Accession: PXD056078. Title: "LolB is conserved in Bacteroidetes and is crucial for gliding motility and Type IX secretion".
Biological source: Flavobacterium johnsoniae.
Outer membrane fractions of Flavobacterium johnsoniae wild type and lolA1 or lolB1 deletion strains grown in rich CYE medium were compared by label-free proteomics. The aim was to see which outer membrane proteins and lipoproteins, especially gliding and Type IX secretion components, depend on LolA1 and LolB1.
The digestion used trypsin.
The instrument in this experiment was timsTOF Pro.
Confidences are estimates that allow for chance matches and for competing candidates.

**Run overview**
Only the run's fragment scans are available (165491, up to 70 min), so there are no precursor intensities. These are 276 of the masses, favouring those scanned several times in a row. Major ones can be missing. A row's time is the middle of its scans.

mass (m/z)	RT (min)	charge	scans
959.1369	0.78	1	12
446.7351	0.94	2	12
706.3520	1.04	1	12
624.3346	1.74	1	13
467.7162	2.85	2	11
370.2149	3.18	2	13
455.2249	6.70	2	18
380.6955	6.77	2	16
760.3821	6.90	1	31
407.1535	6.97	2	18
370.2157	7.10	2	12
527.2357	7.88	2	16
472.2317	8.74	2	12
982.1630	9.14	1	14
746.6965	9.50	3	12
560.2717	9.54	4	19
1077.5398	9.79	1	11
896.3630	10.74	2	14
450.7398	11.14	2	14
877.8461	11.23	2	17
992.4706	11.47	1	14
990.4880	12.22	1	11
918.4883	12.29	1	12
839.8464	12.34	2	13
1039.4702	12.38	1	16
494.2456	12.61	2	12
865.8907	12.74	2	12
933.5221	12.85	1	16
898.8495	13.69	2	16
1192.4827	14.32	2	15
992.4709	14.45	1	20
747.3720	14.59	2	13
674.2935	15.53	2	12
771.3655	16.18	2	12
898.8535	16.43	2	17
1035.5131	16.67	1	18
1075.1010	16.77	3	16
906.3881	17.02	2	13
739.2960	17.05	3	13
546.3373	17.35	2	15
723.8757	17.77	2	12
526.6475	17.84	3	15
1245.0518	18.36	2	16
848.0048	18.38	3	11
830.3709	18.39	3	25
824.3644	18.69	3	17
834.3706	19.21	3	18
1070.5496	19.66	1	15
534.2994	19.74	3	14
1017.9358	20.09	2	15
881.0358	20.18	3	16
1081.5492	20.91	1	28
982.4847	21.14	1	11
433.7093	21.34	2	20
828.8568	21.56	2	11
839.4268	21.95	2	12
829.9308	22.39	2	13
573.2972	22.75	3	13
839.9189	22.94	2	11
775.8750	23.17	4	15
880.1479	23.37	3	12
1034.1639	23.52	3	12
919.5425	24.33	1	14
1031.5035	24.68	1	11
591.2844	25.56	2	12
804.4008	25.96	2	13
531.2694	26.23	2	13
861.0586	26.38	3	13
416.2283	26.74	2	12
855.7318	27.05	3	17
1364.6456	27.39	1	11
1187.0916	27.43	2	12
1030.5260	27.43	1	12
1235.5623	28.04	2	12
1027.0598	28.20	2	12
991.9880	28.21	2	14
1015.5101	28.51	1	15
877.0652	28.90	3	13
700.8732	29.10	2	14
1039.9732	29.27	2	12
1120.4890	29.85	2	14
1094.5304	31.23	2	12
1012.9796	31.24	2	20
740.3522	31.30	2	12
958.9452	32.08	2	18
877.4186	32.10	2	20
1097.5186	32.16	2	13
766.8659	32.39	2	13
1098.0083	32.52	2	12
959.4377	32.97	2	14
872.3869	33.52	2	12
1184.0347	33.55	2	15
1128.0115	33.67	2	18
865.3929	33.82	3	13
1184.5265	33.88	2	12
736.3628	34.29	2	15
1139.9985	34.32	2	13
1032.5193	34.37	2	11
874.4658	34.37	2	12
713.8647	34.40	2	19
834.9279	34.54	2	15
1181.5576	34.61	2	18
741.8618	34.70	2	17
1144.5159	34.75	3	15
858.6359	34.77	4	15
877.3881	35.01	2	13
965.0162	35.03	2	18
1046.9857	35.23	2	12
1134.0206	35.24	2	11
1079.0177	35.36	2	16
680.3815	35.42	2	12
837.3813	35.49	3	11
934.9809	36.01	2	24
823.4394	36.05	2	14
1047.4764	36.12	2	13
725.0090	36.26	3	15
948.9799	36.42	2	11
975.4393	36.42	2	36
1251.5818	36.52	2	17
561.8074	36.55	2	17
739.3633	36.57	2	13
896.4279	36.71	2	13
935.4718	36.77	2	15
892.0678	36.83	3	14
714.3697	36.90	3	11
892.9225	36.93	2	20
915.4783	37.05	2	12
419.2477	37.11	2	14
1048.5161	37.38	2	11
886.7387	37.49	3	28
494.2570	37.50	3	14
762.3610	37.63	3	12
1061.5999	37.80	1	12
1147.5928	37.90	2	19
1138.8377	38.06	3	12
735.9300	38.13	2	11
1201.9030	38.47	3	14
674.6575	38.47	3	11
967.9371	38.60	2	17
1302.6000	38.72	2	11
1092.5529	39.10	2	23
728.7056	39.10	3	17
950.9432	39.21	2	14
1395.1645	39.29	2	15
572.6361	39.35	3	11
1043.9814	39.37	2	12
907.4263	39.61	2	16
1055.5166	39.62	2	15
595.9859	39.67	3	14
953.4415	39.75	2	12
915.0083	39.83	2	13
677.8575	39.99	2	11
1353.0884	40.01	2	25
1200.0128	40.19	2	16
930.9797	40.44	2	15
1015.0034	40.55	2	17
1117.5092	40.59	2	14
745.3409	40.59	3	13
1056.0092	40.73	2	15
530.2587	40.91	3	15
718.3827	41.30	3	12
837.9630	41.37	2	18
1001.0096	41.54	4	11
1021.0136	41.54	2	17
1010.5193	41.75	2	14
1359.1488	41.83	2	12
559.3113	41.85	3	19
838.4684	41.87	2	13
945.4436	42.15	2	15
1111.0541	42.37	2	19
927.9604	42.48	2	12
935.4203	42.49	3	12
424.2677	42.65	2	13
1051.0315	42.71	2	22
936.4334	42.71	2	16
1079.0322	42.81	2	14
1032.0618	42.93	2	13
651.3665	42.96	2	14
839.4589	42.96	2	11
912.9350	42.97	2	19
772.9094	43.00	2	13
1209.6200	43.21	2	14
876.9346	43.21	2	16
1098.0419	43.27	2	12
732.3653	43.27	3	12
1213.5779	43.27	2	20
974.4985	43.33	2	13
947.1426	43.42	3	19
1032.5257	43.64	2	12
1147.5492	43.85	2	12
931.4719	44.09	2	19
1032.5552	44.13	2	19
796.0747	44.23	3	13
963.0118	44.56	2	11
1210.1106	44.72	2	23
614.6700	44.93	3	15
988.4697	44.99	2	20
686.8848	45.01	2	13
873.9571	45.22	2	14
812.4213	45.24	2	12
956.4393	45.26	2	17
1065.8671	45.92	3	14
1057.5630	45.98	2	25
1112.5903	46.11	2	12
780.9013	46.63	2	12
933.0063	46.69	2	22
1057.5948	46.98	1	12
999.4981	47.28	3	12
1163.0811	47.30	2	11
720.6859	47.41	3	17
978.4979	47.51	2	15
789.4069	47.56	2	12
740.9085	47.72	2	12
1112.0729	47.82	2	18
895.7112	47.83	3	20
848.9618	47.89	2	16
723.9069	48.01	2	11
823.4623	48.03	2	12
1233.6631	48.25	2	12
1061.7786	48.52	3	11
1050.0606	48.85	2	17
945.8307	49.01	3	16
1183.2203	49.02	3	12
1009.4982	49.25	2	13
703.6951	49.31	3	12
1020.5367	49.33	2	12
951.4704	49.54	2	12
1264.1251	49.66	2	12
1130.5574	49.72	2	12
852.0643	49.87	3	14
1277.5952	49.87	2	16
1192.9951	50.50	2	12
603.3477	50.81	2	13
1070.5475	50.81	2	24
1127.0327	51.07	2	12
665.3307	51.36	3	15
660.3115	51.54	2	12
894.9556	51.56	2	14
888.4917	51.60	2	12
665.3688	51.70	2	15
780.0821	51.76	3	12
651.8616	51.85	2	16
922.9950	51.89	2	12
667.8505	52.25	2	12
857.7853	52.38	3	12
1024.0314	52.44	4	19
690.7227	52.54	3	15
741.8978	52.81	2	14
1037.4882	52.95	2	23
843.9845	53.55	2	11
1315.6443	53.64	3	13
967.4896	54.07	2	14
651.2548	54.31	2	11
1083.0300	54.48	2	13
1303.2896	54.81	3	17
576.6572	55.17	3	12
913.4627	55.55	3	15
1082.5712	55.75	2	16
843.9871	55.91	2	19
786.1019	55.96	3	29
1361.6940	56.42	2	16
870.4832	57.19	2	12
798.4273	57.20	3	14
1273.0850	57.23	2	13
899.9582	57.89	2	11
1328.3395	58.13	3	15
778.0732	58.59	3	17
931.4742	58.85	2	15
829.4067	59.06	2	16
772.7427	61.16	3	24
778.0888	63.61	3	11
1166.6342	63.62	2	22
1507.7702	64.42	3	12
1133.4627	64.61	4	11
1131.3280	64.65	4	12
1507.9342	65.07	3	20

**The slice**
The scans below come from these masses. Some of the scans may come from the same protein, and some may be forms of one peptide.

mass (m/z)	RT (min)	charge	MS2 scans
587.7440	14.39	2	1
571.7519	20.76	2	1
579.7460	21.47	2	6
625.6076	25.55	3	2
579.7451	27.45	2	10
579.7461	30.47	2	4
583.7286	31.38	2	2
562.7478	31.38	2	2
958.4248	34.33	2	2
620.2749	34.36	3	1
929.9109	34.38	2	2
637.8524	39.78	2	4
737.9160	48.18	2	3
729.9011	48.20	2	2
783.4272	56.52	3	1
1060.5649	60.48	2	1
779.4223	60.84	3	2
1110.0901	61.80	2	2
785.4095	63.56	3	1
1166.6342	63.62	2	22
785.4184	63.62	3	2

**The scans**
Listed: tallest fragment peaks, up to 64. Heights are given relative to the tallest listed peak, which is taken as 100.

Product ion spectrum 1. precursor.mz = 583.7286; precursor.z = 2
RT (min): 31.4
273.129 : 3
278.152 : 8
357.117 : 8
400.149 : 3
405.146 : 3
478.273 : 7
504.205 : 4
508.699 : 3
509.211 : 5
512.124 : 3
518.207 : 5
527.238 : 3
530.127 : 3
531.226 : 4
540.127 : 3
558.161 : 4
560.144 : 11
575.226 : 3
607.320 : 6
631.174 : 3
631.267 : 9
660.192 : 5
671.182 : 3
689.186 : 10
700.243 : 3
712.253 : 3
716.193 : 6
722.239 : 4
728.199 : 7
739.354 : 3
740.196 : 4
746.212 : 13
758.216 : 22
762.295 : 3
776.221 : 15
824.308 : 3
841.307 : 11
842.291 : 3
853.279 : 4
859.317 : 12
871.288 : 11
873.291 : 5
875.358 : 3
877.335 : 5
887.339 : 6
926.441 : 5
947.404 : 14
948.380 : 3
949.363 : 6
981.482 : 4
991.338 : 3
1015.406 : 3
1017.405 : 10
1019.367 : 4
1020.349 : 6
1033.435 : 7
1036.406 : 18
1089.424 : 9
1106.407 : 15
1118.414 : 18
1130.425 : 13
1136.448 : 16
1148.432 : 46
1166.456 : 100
Peak labels: 278.152: y2 +MK | 478.273: y4 +SI | 607.320: y5 +E | 877.335: y7 +D[Cation:Al]M | 948.380: y8 +A | 518.207: y9++ +S | 560.144: b5 | 689.186: b6 +E | 776.221: b7 +S | 1020.349: b9 +IM | 859.317: y7-H2O | 1017.405: y9-H2O | 509.211: y9-H2O++ | 671.182: b6-H2O | 758.216: b7-H2O | 871.288: b8-H2O | 1166.456: prec
Likeliest peptide: MSADMESIMK with an aluminium ion in place of three protons (+23.958 Da) (unlocalised)
Conf.: 90%
Protein: RagB/SusD domain protein (Fjoh_4558, A5FB66)

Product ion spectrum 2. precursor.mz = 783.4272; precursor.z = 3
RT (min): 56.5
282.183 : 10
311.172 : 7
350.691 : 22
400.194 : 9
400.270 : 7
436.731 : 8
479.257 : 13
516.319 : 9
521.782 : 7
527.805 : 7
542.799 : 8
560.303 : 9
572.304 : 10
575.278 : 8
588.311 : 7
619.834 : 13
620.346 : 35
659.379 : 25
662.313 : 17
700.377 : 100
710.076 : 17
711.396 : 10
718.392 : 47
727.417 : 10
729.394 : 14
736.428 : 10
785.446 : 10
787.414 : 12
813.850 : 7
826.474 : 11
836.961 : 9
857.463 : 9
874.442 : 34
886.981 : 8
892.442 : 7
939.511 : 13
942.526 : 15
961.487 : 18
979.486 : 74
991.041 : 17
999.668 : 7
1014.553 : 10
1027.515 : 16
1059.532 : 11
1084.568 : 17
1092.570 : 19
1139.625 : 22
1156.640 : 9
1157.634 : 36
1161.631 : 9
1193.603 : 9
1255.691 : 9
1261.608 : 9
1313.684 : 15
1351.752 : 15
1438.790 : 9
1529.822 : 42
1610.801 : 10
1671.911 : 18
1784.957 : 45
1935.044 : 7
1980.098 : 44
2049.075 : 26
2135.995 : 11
Peak labels: 516.319: y4 | 718.392: y5 +W[Oxidation] | 979.486: y8 +SSS | 1092.570: y9 +I | 2049.075: y18 | 659.379: b6 | 700.377: y5-H2O | 350.691: y5-H2O++ | 787.414: y6-H2O | 874.442: y7-H2O | 961.487: y8-H2O | 588.311: y10-H2O++ | 729.394: y13-NH3++ | 282.183: b3-H2O | 1351.752: b13-H2O | 1438.790: b14-H2O
Likeliest peptide: IVSPVYTNPIATISSSW[Oxidation]LDIR
Conf.: 40%
Protein: RagB/SusD domain protein (Fjoh_4558, A5FB66), if the peptide is right

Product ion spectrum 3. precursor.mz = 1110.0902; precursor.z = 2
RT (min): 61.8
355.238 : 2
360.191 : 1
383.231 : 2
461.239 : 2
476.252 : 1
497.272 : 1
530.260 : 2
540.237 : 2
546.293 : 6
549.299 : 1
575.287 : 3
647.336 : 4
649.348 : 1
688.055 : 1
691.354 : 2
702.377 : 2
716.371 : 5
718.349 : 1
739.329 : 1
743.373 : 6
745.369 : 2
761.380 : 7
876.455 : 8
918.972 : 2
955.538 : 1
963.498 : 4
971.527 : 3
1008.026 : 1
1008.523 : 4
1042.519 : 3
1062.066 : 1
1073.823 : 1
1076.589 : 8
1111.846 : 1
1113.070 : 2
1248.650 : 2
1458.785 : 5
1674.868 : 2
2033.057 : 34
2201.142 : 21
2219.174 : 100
Peak labels: 876.455: y7 | 963.498: y8 +S | 1076.589: y9 +I | 1248.650: y11 +AT | 1458.785: y13 +PI | 918.972: y16++ +YTN | 2033.057: y18 +PV | 383.231: b4 | 546.293: b5 +Y | 647.336: b6 +T | 761.380: b7 +N | 971.527: b9 +PI | 1008.026: y18-H2O++ | 1008.523: y18-NH3++ | 743.373: b7-H2O | 2219.174: prec | 360.191: internal-PVY | 461.239: internal-PVYT
Likeliest peptide: VSPVYTNPIATISSSWLDIR
Conf.: 90%
Protein: RagB/SusD domain protein (Fjoh_4558, A5FB66)

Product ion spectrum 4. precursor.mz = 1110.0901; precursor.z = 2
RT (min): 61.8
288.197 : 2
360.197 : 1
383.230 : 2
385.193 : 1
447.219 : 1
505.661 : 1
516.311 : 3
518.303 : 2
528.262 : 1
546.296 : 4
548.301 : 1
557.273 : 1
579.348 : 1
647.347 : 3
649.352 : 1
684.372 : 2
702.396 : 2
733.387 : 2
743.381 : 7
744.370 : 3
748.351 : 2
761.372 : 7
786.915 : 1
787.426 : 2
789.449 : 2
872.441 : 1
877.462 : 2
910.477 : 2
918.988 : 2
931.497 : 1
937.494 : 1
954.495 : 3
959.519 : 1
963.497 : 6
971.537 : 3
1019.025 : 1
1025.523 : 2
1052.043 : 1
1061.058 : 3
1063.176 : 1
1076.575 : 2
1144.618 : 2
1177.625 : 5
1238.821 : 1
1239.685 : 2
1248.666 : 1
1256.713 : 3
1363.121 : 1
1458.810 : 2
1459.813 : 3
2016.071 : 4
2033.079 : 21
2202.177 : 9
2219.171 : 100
Same precursor as scan 3 and at about the same time. Shared peaks include scan 3's b7, b9, y8, y9, y11, y13, y16++ and y18.
Peak labels: 516.311: y4 | 702.396: y5 +W | 963.497: y8 +SSS | 1076.575: y9 +I | 1177.625: y10 +T | 1248.666: y11 +A | 1458.810: y13 +PI | 786.915: y14++ +N | 918.988: y16++ +YT | 2033.079: y18 +PV | 383.230: b4 | 546.296: b5 +Y | 647.347: b6 +T | 761.372: b7 +N | 971.537: b9 +PI | 1256.713: b12 +ATI | 684.372: y5-H2O | 910.477: y16-NH3++ | 959.519: y17-H2O++ | 2016.071: y18-NH3 | 1052.043: y19-NH3++ | 743.381: b7-H2O | 744.370: b7-NH3 | 954.495: b9-NH3 | 1025.523: b10-NH3 | 1239.685: b12-NH3 | 518.303: a5 | 733.387: a7 | 2219.171: prec | 1459.813: y13 iso1
Likeliest peptide: VSPVYTNPIATISSSWLDIR
Conf.: 99%
Protein: RagB/SusD domain protein (Fjoh_4558, A5FB66)

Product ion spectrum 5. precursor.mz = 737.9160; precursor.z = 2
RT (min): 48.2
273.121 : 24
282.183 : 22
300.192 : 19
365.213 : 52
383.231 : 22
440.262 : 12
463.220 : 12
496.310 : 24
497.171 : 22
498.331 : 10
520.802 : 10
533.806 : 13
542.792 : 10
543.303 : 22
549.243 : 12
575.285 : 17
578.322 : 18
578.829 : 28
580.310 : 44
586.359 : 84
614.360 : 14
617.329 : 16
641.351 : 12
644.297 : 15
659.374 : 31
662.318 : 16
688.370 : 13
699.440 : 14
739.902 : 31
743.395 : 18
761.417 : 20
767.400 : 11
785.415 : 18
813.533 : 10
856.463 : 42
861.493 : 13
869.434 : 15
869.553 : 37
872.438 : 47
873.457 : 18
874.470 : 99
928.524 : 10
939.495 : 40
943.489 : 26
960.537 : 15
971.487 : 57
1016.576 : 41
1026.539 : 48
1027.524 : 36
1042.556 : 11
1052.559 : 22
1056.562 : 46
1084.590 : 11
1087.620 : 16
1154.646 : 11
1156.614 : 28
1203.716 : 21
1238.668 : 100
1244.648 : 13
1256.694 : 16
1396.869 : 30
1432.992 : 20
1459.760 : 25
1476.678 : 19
Peak labels: 300.192: b3 +IVS | 496.310: b5 +PV | 659.374: b6 +Y | 874.470: b8 +TN | 1084.590: b10 +PI | 1256.694: b12 +AT | 1244.648: y12-H2O | 282.183: b3-H2O | 856.463: b8-H2O | 1238.668: b12-H2O | 383.231: internal-VSPV | 575.285: internal-PVYTN
Likeliest peptide: IVSPVYTNPIATIS
Conf.: 80%
Protein: RagB/SusD domain protein (Fjoh_4558, A5FB66), if the peptide is right

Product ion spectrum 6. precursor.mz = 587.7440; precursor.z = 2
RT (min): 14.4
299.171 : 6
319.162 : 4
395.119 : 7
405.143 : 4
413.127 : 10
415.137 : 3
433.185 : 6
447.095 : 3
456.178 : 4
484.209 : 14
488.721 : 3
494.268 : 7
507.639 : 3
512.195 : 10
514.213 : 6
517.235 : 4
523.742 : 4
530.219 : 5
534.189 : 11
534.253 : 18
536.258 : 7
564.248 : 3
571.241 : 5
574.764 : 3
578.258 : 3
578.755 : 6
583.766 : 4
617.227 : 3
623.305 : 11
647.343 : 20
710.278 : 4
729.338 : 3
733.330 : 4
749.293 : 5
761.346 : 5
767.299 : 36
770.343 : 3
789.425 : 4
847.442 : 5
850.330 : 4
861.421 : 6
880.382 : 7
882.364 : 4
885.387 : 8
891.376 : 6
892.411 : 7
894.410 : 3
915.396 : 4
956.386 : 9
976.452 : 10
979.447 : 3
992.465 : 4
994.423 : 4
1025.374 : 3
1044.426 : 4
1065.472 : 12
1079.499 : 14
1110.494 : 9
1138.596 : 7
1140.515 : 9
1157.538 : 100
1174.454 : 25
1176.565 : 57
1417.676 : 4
Peak labels: 494.268: y4 | 623.305: y5 +E | 770.343: y6 +M[Oxidation] | 405.143: b4 | 892.411: y8-CH4SO | 617.227: b6-CH4SO
Likeliest peptide: MSADM[Oxidation]ESIM[Oxidation]K
Conf.: 90%
Protein: RagB/SusD domain protein (Fjoh_4558, A5FB66)

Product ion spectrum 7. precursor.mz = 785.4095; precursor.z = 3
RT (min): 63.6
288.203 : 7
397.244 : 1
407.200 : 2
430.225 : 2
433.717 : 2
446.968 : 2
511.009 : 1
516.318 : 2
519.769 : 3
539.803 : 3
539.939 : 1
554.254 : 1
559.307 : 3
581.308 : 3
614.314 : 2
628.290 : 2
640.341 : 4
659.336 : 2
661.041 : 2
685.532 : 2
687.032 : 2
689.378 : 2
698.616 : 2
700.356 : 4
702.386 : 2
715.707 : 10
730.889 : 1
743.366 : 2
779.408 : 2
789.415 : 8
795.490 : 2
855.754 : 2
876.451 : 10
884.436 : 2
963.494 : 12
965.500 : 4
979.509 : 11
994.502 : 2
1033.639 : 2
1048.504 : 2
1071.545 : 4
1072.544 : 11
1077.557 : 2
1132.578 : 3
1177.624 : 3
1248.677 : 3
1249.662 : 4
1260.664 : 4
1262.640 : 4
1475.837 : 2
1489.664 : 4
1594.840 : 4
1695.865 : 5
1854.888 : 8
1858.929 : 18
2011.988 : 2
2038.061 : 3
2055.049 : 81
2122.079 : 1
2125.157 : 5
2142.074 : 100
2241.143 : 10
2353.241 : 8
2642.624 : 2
Peak labels: -
Likeliest peptide: unidentified

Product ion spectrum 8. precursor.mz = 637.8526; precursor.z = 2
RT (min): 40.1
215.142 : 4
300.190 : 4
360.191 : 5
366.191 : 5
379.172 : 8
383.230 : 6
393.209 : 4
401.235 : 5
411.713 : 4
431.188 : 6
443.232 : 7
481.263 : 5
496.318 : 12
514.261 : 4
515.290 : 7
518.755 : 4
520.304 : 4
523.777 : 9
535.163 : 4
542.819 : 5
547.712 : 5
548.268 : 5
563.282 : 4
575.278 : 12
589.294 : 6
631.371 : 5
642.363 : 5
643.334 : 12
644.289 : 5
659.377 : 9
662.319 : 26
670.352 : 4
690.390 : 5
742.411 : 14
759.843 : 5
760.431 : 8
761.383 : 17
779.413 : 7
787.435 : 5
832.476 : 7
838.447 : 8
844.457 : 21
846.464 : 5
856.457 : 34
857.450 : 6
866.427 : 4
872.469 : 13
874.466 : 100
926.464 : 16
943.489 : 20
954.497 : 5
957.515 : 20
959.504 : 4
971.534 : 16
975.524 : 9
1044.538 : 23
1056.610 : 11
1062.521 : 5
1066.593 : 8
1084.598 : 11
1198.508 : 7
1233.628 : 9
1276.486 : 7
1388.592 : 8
Peak labels: 401.235: y4 | 515.290: y5 +N | 779.413: y7 +YT | 975.524: y9 +PV | 300.190: b3 +IVS | 496.318: b5 +PV | 659.377: b6 +Y | 760.431: b7 +T | 874.466: b8 +N | 971.534: b9 +P | 1084.598: b10 +I | 383.230: y4-H2O | 761.383: y7-H2O | 957.515: y9-H2O | 1044.538: y10-H2O | 742.411: b7-H2O | 856.457: b8-H2O | 857.450: b8-NH3 | 954.497: b9-NH3 | 1066.593: b10-H2O | 1056.610: a10 | 360.191: internal-PVY
Likeliest peptide: IVSPVYTNPIAT
Conf.: 99%
Protein: RagB/SusD domain protein (Fjoh_4558, A5FB66)

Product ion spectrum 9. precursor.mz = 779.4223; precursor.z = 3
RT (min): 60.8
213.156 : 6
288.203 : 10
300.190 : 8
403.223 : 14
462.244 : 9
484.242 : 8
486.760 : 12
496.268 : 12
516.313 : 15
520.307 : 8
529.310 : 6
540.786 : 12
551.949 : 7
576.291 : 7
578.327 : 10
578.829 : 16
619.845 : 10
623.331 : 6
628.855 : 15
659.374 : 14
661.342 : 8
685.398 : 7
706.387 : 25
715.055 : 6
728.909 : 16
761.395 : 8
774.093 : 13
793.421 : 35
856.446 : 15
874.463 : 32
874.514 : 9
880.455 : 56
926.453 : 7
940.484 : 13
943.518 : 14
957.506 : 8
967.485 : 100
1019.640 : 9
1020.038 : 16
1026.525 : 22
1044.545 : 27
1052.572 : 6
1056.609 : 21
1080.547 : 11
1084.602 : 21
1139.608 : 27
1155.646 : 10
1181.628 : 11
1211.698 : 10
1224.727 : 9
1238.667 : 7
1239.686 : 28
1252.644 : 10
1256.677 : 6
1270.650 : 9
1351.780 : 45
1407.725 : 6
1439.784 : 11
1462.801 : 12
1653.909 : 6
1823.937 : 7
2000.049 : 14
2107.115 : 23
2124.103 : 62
Against scan 8, the neutral mass is about 1061.55 Da heavier. The peaks in common include scan 8's b3, b6, b8 and b10. Moved by the same mass: that scan's y4 to 1462.801 (y13 here).
Peak labels: 288.203: y2 +IR | 403.223: y3 +D | 516.313: y4 +L | 706.387: y5 +W[Trp->Kynurenin] | 793.421: y6 +S | 880.455: y7 +S | 967.485: y8 +S | 484.242: y8++ | 1080.547: y9 +I | 540.786: y9++ | 1181.628: y10 +T | 1252.644: y11 +A | 1462.801: y13 +PI | 2124.103: y19 | 213.156: b2 +IV | 300.190: b3 +S | 659.374: b6 +PVY | 874.463: b8 +TN | 1084.602: b10 +PI | 1155.646: b11 +A | 1256.677: b12 +T | 1823.937: y16-NH3 | 856.446: b8-H2O | 1238.667: b12-H2O | 1239.686: b12-NH3 | 1351.780: b13-H2O | 1439.784: b14-NH3 | 1056.609: a10
Likeliest peptide: IVSPVYTNPIATISSSW[Trp->Kynurenin]LDIR
Conf.: 90%
Protein: RagB/SusD domain protein (Fjoh_4558, A5FB66)

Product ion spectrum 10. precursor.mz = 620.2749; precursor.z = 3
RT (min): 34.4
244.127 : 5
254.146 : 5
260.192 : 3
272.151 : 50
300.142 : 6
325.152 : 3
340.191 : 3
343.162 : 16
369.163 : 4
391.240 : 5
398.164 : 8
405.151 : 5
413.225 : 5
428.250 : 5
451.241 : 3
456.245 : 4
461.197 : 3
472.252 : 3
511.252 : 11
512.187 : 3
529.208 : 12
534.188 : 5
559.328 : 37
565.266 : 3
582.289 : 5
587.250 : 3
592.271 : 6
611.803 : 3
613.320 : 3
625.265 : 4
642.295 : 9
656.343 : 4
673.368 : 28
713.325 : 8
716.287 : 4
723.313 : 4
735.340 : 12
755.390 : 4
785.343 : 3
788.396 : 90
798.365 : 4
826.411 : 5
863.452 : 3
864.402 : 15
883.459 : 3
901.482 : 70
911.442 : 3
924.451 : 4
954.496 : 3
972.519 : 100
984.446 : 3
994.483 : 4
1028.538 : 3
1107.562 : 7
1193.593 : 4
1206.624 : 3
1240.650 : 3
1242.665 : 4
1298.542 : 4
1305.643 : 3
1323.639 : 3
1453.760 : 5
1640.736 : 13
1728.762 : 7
Peak labels: 735.340: y6 | 863.452: y7 +K | 994.483: y8 +M | 1107.562: y9 +I | 1323.639: y11 +ES | 785.343: y13++ +DM | 1640.736: y14 +A | 864.402: y15++ +S | 405.151: b4 | 1305.643: y11-H2O
Likeliest peptide: MSADMESIMKGYQDPR
Conf.: 90%
Protein: RagB/SusD domain protein (Fjoh_4558, A5FB66)

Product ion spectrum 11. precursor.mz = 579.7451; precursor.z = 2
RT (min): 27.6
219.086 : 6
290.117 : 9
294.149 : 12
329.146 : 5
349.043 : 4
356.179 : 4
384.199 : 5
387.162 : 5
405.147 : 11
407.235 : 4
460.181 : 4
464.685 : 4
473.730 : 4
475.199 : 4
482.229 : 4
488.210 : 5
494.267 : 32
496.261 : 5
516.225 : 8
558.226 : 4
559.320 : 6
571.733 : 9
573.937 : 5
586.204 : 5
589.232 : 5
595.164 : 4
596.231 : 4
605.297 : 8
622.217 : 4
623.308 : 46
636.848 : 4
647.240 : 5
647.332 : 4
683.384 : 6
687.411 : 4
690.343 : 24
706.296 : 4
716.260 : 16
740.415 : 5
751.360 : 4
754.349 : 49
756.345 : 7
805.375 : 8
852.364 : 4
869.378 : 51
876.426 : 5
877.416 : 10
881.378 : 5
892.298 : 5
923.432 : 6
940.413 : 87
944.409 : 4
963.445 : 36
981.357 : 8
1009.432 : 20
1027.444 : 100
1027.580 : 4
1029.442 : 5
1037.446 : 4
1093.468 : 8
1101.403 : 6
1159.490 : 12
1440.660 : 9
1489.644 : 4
Compared with scan 6, the neutral mass is about 16.00 Da lighter. The peaks in common include scan 6's b4, y4 and y5. Shifted by that mass: scan 6's y6 to 754.349.
Peak labels: 294.149: y2 +M[Oxidation]K | 407.235: y3 +I | 494.267: y4 +S | 623.308: y5 +E | 754.349: y6 +M | 869.378: y7 +D | 940.413: y8 +A | 1027.444: y9 +S | 290.117: b3 +MSA | 405.147: b4 +D | 605.297: y5-H2O | 805.375: y7-CH4SO | 963.445: y9-CH4SO | 1009.432: y9-H2O
Likeliest peptide: MSADMESIM[Oxidation]K
Conf.: 99%
Protein: RagB/SusD domain protein (Fjoh_4558, A5FB66)

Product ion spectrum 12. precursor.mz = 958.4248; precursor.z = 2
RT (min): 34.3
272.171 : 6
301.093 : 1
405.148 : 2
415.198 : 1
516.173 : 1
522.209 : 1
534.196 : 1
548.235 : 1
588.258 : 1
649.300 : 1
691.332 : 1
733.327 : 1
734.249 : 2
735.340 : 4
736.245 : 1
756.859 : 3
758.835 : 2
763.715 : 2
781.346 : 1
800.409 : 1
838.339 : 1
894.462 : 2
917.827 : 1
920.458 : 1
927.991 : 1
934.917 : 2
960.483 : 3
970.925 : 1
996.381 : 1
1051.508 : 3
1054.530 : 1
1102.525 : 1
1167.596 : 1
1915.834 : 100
Peak labels: 272.171: y2 +PR | 735.340: y6 | 920.458: y7 +K[Carbamidomethyl] | 996.381: b9 | 734.249: b7-H2O | 1915.834: prec
Likeliest peptide: MSADMESIMK[Carbamidomethyl]GYQDPR
Conf.: 40%
Protein: RagB/SusD domain protein (Fjoh_4558, A5FB66), if the peptide is right

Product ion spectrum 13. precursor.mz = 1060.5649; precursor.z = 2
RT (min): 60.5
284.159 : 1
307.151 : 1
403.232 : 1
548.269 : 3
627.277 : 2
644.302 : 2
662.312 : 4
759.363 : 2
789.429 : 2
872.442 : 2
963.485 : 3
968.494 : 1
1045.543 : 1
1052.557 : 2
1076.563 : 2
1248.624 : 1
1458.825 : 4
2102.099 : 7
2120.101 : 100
Relative to scan 4, the neutral mass is about 99.05 Da lighter. Shared peaks include scan 4's y8 and y9. Shifted by that mass: that scan's b7 to 662.312 (b6 here).
Peak labels: 403.232: y3 +DIR | 789.429: y6 +SWL | 963.485: y8 +SS | 1076.563: y9 +I | 968.494: y17++ | 284.159: b3 +SPV | 548.269: b5 +YT | 662.312: b6 +N | 759.363: b7 +P | 872.442: b8 +I | 644.302: b6-H2O | 2120.101: prec
Likeliest peptide: SPVYTNPIATISSSWLDIR
Conf.: 99%
Protein: RagB/SusD domain protein (Fjoh_4558, A5FB66)

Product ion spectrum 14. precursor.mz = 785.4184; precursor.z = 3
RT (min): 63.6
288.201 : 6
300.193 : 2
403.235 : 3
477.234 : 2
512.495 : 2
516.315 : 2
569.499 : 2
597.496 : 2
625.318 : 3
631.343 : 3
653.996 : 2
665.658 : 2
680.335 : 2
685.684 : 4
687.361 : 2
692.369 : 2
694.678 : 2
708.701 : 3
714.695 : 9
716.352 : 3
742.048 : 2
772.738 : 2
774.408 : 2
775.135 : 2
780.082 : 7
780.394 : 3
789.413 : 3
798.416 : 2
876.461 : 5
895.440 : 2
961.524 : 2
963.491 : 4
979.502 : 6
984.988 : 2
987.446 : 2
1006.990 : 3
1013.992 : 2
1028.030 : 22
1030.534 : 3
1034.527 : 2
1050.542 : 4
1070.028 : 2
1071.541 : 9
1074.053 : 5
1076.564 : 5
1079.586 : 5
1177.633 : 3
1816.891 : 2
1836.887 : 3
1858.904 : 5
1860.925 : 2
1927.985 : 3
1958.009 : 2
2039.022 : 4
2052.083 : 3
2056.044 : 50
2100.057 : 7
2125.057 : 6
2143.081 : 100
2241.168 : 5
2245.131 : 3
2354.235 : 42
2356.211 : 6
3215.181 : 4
Peak labels: -
Likeliest peptide: no peptide assigned

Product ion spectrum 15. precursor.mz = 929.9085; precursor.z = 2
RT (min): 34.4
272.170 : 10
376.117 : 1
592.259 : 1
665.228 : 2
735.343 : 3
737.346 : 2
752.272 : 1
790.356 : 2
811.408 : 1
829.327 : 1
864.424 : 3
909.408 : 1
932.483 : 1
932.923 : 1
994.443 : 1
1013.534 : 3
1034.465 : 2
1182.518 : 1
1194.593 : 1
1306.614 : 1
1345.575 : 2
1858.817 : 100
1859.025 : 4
Peak labels: 272.170: y2 +PR | 735.343: y6 | 1194.593: y10 | 665.228: b6 | 1306.614: y11-NH3 | 1858.817: prec
Likeliest peptide: MSADMESIMKGYQDPR
Conf.: 90%
Protein: RagB/SusD domain protein (Fjoh_4558, A5FB66)

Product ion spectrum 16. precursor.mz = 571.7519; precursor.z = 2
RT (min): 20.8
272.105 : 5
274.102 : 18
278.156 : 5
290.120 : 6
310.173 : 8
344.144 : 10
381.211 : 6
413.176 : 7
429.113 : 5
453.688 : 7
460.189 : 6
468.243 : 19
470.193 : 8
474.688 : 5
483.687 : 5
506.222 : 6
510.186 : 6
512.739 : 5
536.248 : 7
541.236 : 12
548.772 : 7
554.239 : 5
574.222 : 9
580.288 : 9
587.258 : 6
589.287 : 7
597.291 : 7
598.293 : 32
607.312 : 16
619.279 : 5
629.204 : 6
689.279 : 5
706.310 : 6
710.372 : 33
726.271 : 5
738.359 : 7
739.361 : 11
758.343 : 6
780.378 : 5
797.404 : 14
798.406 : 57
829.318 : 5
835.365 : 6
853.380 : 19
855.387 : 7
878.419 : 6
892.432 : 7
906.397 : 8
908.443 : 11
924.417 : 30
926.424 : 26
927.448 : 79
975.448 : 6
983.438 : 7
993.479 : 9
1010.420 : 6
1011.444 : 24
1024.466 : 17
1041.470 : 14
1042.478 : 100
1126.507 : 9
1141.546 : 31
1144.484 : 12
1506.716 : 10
Compared with scan 11, the neutral mass is about 15.99 Da lighter. Shared peaks include that scan's b3. Shifted by that mass: that scan's y2 to 278.156, y5 to 607.312, y6 to 738.359, y7 to 853.380, y8 to 924.417.
Peak labels: 278.156: y2 +MK | 607.312: y5 +ESI | 738.359: y6 +M | 853.380: y7 +D | 924.417: y8 +A | 1011.444: y9 +S | 506.222: y9++ | 290.120: b3 +MSA | 835.365: y7-H2O | 906.397: y8-H2O | 272.105: b3-H2O
Likeliest peptide: MSADMESIMK
Conf.: 99%
Protein: RagB/SusD domain protein (Fjoh_4558, A5FB66)
Likely also present: VDESIESAYK [z=2] - 344.144: b3 | 381.211: y3 | 468.243: y4 | 597.291: y5 | 710.372: y6 | 797.404: y7 | 1041.470: y9

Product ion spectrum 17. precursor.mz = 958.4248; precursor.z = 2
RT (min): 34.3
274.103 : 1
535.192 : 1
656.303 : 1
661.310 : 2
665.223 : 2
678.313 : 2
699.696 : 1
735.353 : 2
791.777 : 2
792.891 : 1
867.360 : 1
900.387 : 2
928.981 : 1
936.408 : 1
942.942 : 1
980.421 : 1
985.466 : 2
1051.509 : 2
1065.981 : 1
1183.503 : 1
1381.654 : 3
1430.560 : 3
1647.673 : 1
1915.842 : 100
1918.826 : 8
Peak labels: 678.313: y5 | 735.353: y6 +G | 1051.509: y8 +MK[Carbamidomethyl] | 665.223: b6 | 1915.842: prec
Likeliest peptide: MSADMESIMK[Carbamidomethyl]GYQDPR
Conf.: 35%
Other possibilities: MSADMESIM[Carbamidomethyl]KGYQDPR, probability 5%
Protein: RagB/SusD domain protein (Fjoh_4558, A5FB66), if the peptide is right

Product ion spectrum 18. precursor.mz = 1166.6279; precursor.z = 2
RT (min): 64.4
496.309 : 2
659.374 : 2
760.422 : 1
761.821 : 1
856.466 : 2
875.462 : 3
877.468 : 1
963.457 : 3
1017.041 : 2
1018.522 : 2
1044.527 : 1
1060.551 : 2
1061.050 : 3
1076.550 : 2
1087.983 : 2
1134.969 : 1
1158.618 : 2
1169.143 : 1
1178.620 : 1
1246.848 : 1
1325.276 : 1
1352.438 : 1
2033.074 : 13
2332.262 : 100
Relative to scan 3, this peptide measures about 113.08 Da heavier. The peaks in common include scan 3's y18. Shifted by that mass: scan 3's b4 to 496.309 (b5 here), b5 to 659.374 (b6 here), b6 to 760.422 (b7 here).
Peak labels: 2033.074: y18 | 1017.041: y18++ | 1060.551: y19++ +S | 496.309: b5 | 659.374: b6 +Y | 760.422: b7 +T | 856.466: b8-H2O | 2332.262: prec | 1061.050: y19++ iso1
Likeliest peptide: IVSPVYTNPIATISSSWLDIR
Conf.: 90%
Protein: RagB/SusD domain protein (Fjoh_4558, A5FB66)

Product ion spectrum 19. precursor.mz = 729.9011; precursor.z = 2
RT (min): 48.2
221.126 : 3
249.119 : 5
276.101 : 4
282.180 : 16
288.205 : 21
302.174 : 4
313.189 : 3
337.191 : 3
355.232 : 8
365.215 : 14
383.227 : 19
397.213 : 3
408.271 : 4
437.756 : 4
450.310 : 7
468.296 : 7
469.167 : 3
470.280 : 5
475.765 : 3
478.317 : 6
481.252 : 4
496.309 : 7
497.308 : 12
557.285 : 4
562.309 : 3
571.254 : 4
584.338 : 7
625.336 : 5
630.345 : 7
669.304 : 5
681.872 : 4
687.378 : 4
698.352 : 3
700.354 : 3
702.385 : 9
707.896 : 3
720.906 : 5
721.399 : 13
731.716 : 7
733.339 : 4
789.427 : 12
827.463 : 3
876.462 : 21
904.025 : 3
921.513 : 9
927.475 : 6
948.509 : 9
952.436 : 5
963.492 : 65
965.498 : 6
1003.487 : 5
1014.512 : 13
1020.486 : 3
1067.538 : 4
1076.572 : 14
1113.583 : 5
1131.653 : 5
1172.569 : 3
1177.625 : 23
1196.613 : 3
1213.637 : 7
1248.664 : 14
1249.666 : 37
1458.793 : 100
Compared with scan 13, the neutral mass is about 661.33 Da lighter. The peaks in common include scan 13's y6, y8 and y9.
Peak labels: 288.205: y2 +IR | 702.385: y5 +WLD | 789.427: y6 +S | 876.462: y7 +S | 963.492: y8 +S | 1076.572: y9 +I | 1177.625: y10 +T | 1248.664: y11 +A | 282.180: b3 +PIA | 383.227: b4 +T | 496.309: b5 +I | 365.215: b4-H2O | 355.232: a4 | 720.906: prec-H2O++ | 721.399: prec-NH3++ | 1458.793: prec | 302.174: internal-TIS
Likeliest peptide: PIATISSSWLDIR
Conf.: 99%
Protein: RagB/SusD domain protein (Fjoh_4558, A5FB66)

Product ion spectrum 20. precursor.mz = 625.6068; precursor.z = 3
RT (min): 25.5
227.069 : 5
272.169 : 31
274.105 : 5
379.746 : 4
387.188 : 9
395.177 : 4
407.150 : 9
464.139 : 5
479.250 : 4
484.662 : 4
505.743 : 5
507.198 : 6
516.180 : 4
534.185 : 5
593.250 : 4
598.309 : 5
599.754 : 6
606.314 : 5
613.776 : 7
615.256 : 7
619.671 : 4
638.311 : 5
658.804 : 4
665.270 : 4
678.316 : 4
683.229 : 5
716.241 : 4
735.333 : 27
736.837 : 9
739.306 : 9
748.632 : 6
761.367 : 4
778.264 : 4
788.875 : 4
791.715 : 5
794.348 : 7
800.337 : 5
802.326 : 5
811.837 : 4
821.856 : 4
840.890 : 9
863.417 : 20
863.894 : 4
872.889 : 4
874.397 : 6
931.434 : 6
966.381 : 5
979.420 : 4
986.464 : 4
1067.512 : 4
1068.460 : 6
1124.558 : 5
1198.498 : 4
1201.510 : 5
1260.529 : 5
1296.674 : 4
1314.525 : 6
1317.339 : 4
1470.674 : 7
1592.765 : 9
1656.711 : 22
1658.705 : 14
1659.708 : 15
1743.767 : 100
Compared with scan 11, this peptide measures about 716.32 Da heavier. Shifted by that mass: scan 11's y6 to 1470.674 (y12 here), y8 to 1656.711 (y14 here), y9 to 1743.767 (y15 here).
Peak labels: 272.169: y2 +PR | 678.316: y5 +YQD | 735.333: y6 +G | 505.743: y8++ +M[Oxidation]K | 1470.674: y12 | 1656.711: y14 +AD | 1743.767: y15 +S | 802.326: b14++ | 274.105: internal-SAD
Likeliest peptide: MSADMESIM[Oxidation]KGYQDPR
Conf.: 80%
Other possibilities: MSADM[Oxidation]ESIMKGYQDPR, probability 5%
Protein: RagB/SusD domain protein (Fjoh_4558, A5FB66)

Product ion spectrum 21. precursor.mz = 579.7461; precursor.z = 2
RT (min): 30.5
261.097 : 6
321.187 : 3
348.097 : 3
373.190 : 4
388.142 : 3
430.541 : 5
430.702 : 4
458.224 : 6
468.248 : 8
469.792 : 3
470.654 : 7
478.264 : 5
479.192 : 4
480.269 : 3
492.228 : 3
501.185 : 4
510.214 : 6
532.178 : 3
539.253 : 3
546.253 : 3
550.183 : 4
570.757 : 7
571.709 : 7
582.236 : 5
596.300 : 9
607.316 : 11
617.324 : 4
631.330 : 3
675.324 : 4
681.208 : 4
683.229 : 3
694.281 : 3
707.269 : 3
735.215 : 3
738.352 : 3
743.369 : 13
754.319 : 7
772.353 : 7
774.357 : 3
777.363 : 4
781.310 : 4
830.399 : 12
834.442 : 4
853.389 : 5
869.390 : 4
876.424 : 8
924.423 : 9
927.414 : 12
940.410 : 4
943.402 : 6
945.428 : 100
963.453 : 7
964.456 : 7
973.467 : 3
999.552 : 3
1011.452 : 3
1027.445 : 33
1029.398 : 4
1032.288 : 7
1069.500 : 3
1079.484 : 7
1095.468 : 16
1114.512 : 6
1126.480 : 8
Compared with scan 16, this peptide measures about 15.99 Da heavier. Shared peaks include that scan's y5, y6, y7, y8 and y9.
Peak labels: 478.264: y4 | 607.316: y5 +E | 738.352: y6 +M | 853.389: y7 +D | 924.423: y8 +A | 1011.452: y9 +S
Likeliest peptide: M[Oxidation]SADMESIMK
Conf.: 80%
Other possibilities: MSADM[Oxidation]ESIMK, probability 10%
Protein: RagB/SusD domain protein (Fjoh_4558, A5FB66)

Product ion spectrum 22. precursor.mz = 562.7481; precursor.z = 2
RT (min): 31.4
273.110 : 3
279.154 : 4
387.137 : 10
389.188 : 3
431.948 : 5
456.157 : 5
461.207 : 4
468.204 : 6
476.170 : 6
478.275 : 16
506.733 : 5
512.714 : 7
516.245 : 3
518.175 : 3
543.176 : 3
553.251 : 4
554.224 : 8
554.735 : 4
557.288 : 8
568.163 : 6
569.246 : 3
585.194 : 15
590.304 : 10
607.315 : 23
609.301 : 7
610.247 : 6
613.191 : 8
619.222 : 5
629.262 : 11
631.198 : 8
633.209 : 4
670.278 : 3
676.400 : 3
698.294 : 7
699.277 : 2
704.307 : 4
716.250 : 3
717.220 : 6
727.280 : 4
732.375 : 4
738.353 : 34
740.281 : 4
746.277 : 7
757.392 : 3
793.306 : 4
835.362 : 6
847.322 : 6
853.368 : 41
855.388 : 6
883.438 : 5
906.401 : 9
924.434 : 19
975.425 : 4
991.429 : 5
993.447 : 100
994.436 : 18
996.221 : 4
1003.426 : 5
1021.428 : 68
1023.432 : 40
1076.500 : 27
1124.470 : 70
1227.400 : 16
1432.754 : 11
Against scan 16, the neutral mass is about 18.01 Da lighter. Shared peaks include scan 16's y5, y6, y7 and y8. Shifted by that mass: scan 16's y9 to 993.447.
Peak labels: 478.275: y4 | 607.315: y5 +E | 738.353: y6 +M | 853.368: y7 +D | 924.434: y8 +A | 993.447: y9 +S[Dehydrated] | 387.137: b4 | 518.175: b5 +M | 847.322: b8 +ESI | 835.362: y7-H2O | 906.401: y8-H2O | 975.425: y9-H2O | 716.250: b7-H2O | 554.224: prec-NH3++ | 461.207: internal-MESI
Likeliest peptide: MS[Dehydrated]ADMESIMK
Conf.: 60%
Other possibilities: MSAD[Dehydrated]MESIMK, probability 25%
Protein: RagB/SusD domain protein (Fjoh_4558, A5FB66)

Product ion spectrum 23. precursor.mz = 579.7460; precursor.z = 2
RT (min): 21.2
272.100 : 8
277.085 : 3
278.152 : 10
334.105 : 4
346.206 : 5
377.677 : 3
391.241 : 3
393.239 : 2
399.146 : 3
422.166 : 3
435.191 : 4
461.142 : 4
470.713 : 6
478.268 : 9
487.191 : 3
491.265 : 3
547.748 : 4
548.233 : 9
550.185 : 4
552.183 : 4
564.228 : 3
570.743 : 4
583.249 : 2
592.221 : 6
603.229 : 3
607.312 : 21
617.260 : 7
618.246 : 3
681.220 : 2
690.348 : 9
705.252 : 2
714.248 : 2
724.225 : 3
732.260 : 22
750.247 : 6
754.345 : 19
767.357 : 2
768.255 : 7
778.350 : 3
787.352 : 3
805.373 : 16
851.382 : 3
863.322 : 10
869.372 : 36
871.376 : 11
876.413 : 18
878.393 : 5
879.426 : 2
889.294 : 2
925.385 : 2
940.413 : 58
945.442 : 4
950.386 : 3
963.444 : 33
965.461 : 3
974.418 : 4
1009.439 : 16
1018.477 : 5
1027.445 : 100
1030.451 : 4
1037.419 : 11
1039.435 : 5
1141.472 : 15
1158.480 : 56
Same precursor as scan 11, but 6 min earlier. A modification may sit on another residue here, which would move the fragments between the two sites. The peaks in common include that scan's y6, y7, y8 and y9.
Peak labels: 278.152: y2 +MK | 391.241: y3 +I | 478.268: y4 +S | 607.312: y5 +E | 754.345: y6 +M[Oxidation] | 377.677: y6++ | 869.372: y7 +D | 435.191: y7++ | 940.413: y8 +A | 470.713: y8++ | 1027.445: y9 +S | 552.183: b5 | 681.220: b6 +E | 768.255: b7 +S | 690.348: y6-CH4SO | 805.373: y7-CH4SO | 876.413: y8-CH4SO | 963.444: y9-CH4SO | 1009.439: y9-H2O | 750.247: b7-H2O | 863.322: b8-H2O | 547.748: prec-CH4SO++ | 570.743: prec-H2O++ | 1158.480: prec | 277.085: internal-M[Oxidation]E | 334.105: internal-ADM[Oxidation]
Likeliest peptide: MSADM[Oxidation]ESIMK
Conf.: 99%
Protein: RagB/SusD domain protein (Fjoh_4558, A5FB66)

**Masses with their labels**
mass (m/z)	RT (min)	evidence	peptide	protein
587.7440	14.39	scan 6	MSADM[Oxidation]ESIM[Oxidation]K	RagB/SusD domain protein (A5FB66)
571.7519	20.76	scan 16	MSADMESIMK	RagB/SusD domain protein (A5FB66)
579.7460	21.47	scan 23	MSADM[Oxidation]ESIMK	RagB/SusD domain protein (A5FB66)
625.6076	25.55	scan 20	MSADMESIM[Oxidation]KGYQDPR (site uncertain)	RagB/SusD domain protein (A5FB66)
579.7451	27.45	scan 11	MSADMESIM[Oxidation]K	RagB/SusD domain protein (A5FB66)
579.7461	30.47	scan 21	M[Oxidation]SADMESIMK (site uncertain)	RagB/SusD domain protein (A5FB66)
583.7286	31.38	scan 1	MSADMESIMK and an aluminium ion in place of three protons (+23.958 Da), position not fixed by the fragments	RagB/SusD domain protein (A5FB66)
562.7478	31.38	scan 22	MS[Dehydrated]ADMESIMK (site uncertain)	RagB/SusD domain protein (A5FB66)
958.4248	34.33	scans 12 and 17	MSADMESIMK[Carbamidomethyl]GYQDPR (only a guess)	RagB/SusD domain protein (A5FB66), if the peptide is right
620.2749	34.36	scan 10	MSADMESIMKGYQDPR	RagB/SusD domain protein (A5FB66)
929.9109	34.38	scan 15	MSADMESIMKGYQDPR	RagB/SusD domain protein (A5FB66)
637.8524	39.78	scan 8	IVSPVYTNPIAT	RagB/SusD domain protein (A5FB66)
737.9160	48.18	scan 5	IVSPVYTNPIATIS (uncertain)	RagB/SusD domain protein (A5FB66), if the peptide is right
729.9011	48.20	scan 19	PIATISSSWLDIR	RagB/SusD domain protein (A5FB66)
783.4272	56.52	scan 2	IVSPVYTNPIATISSSW[Oxidation]LDIR (only a guess)	RagB/SusD domain protein (A5FB66), if the peptide is right
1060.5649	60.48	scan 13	SPVYTNPIATISSSWLDIR	RagB/SusD domain protein (A5FB66)
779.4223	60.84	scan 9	IVSPVYTNPIATISSSW[Trp->Kynurenin]LDIR	RagB/SusD domain protein (A5FB66)
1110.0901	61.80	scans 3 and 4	VSPVYTNPIATISSSWLDIR	RagB/SusD domain protein (A5FB66)
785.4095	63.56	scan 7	unknown	-
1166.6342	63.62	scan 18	IVSPVYTNPIATISSSWLDIR	RagB/SusD domain protein (A5FB66)
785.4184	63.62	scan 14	unknown	-

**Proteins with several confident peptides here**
- Scans 1, 3, 4, 6, 8, 9, 10, 11, 13, 15, 16, 18, 19, 20, 21, 22 and 23: 7 peptides of RagB/SusD domain protein (Fjoh_4558, A5FB66). These scans cover residues 264-300 of its 526 residues. Scans 2, 5, 12 and 17 may belong here too.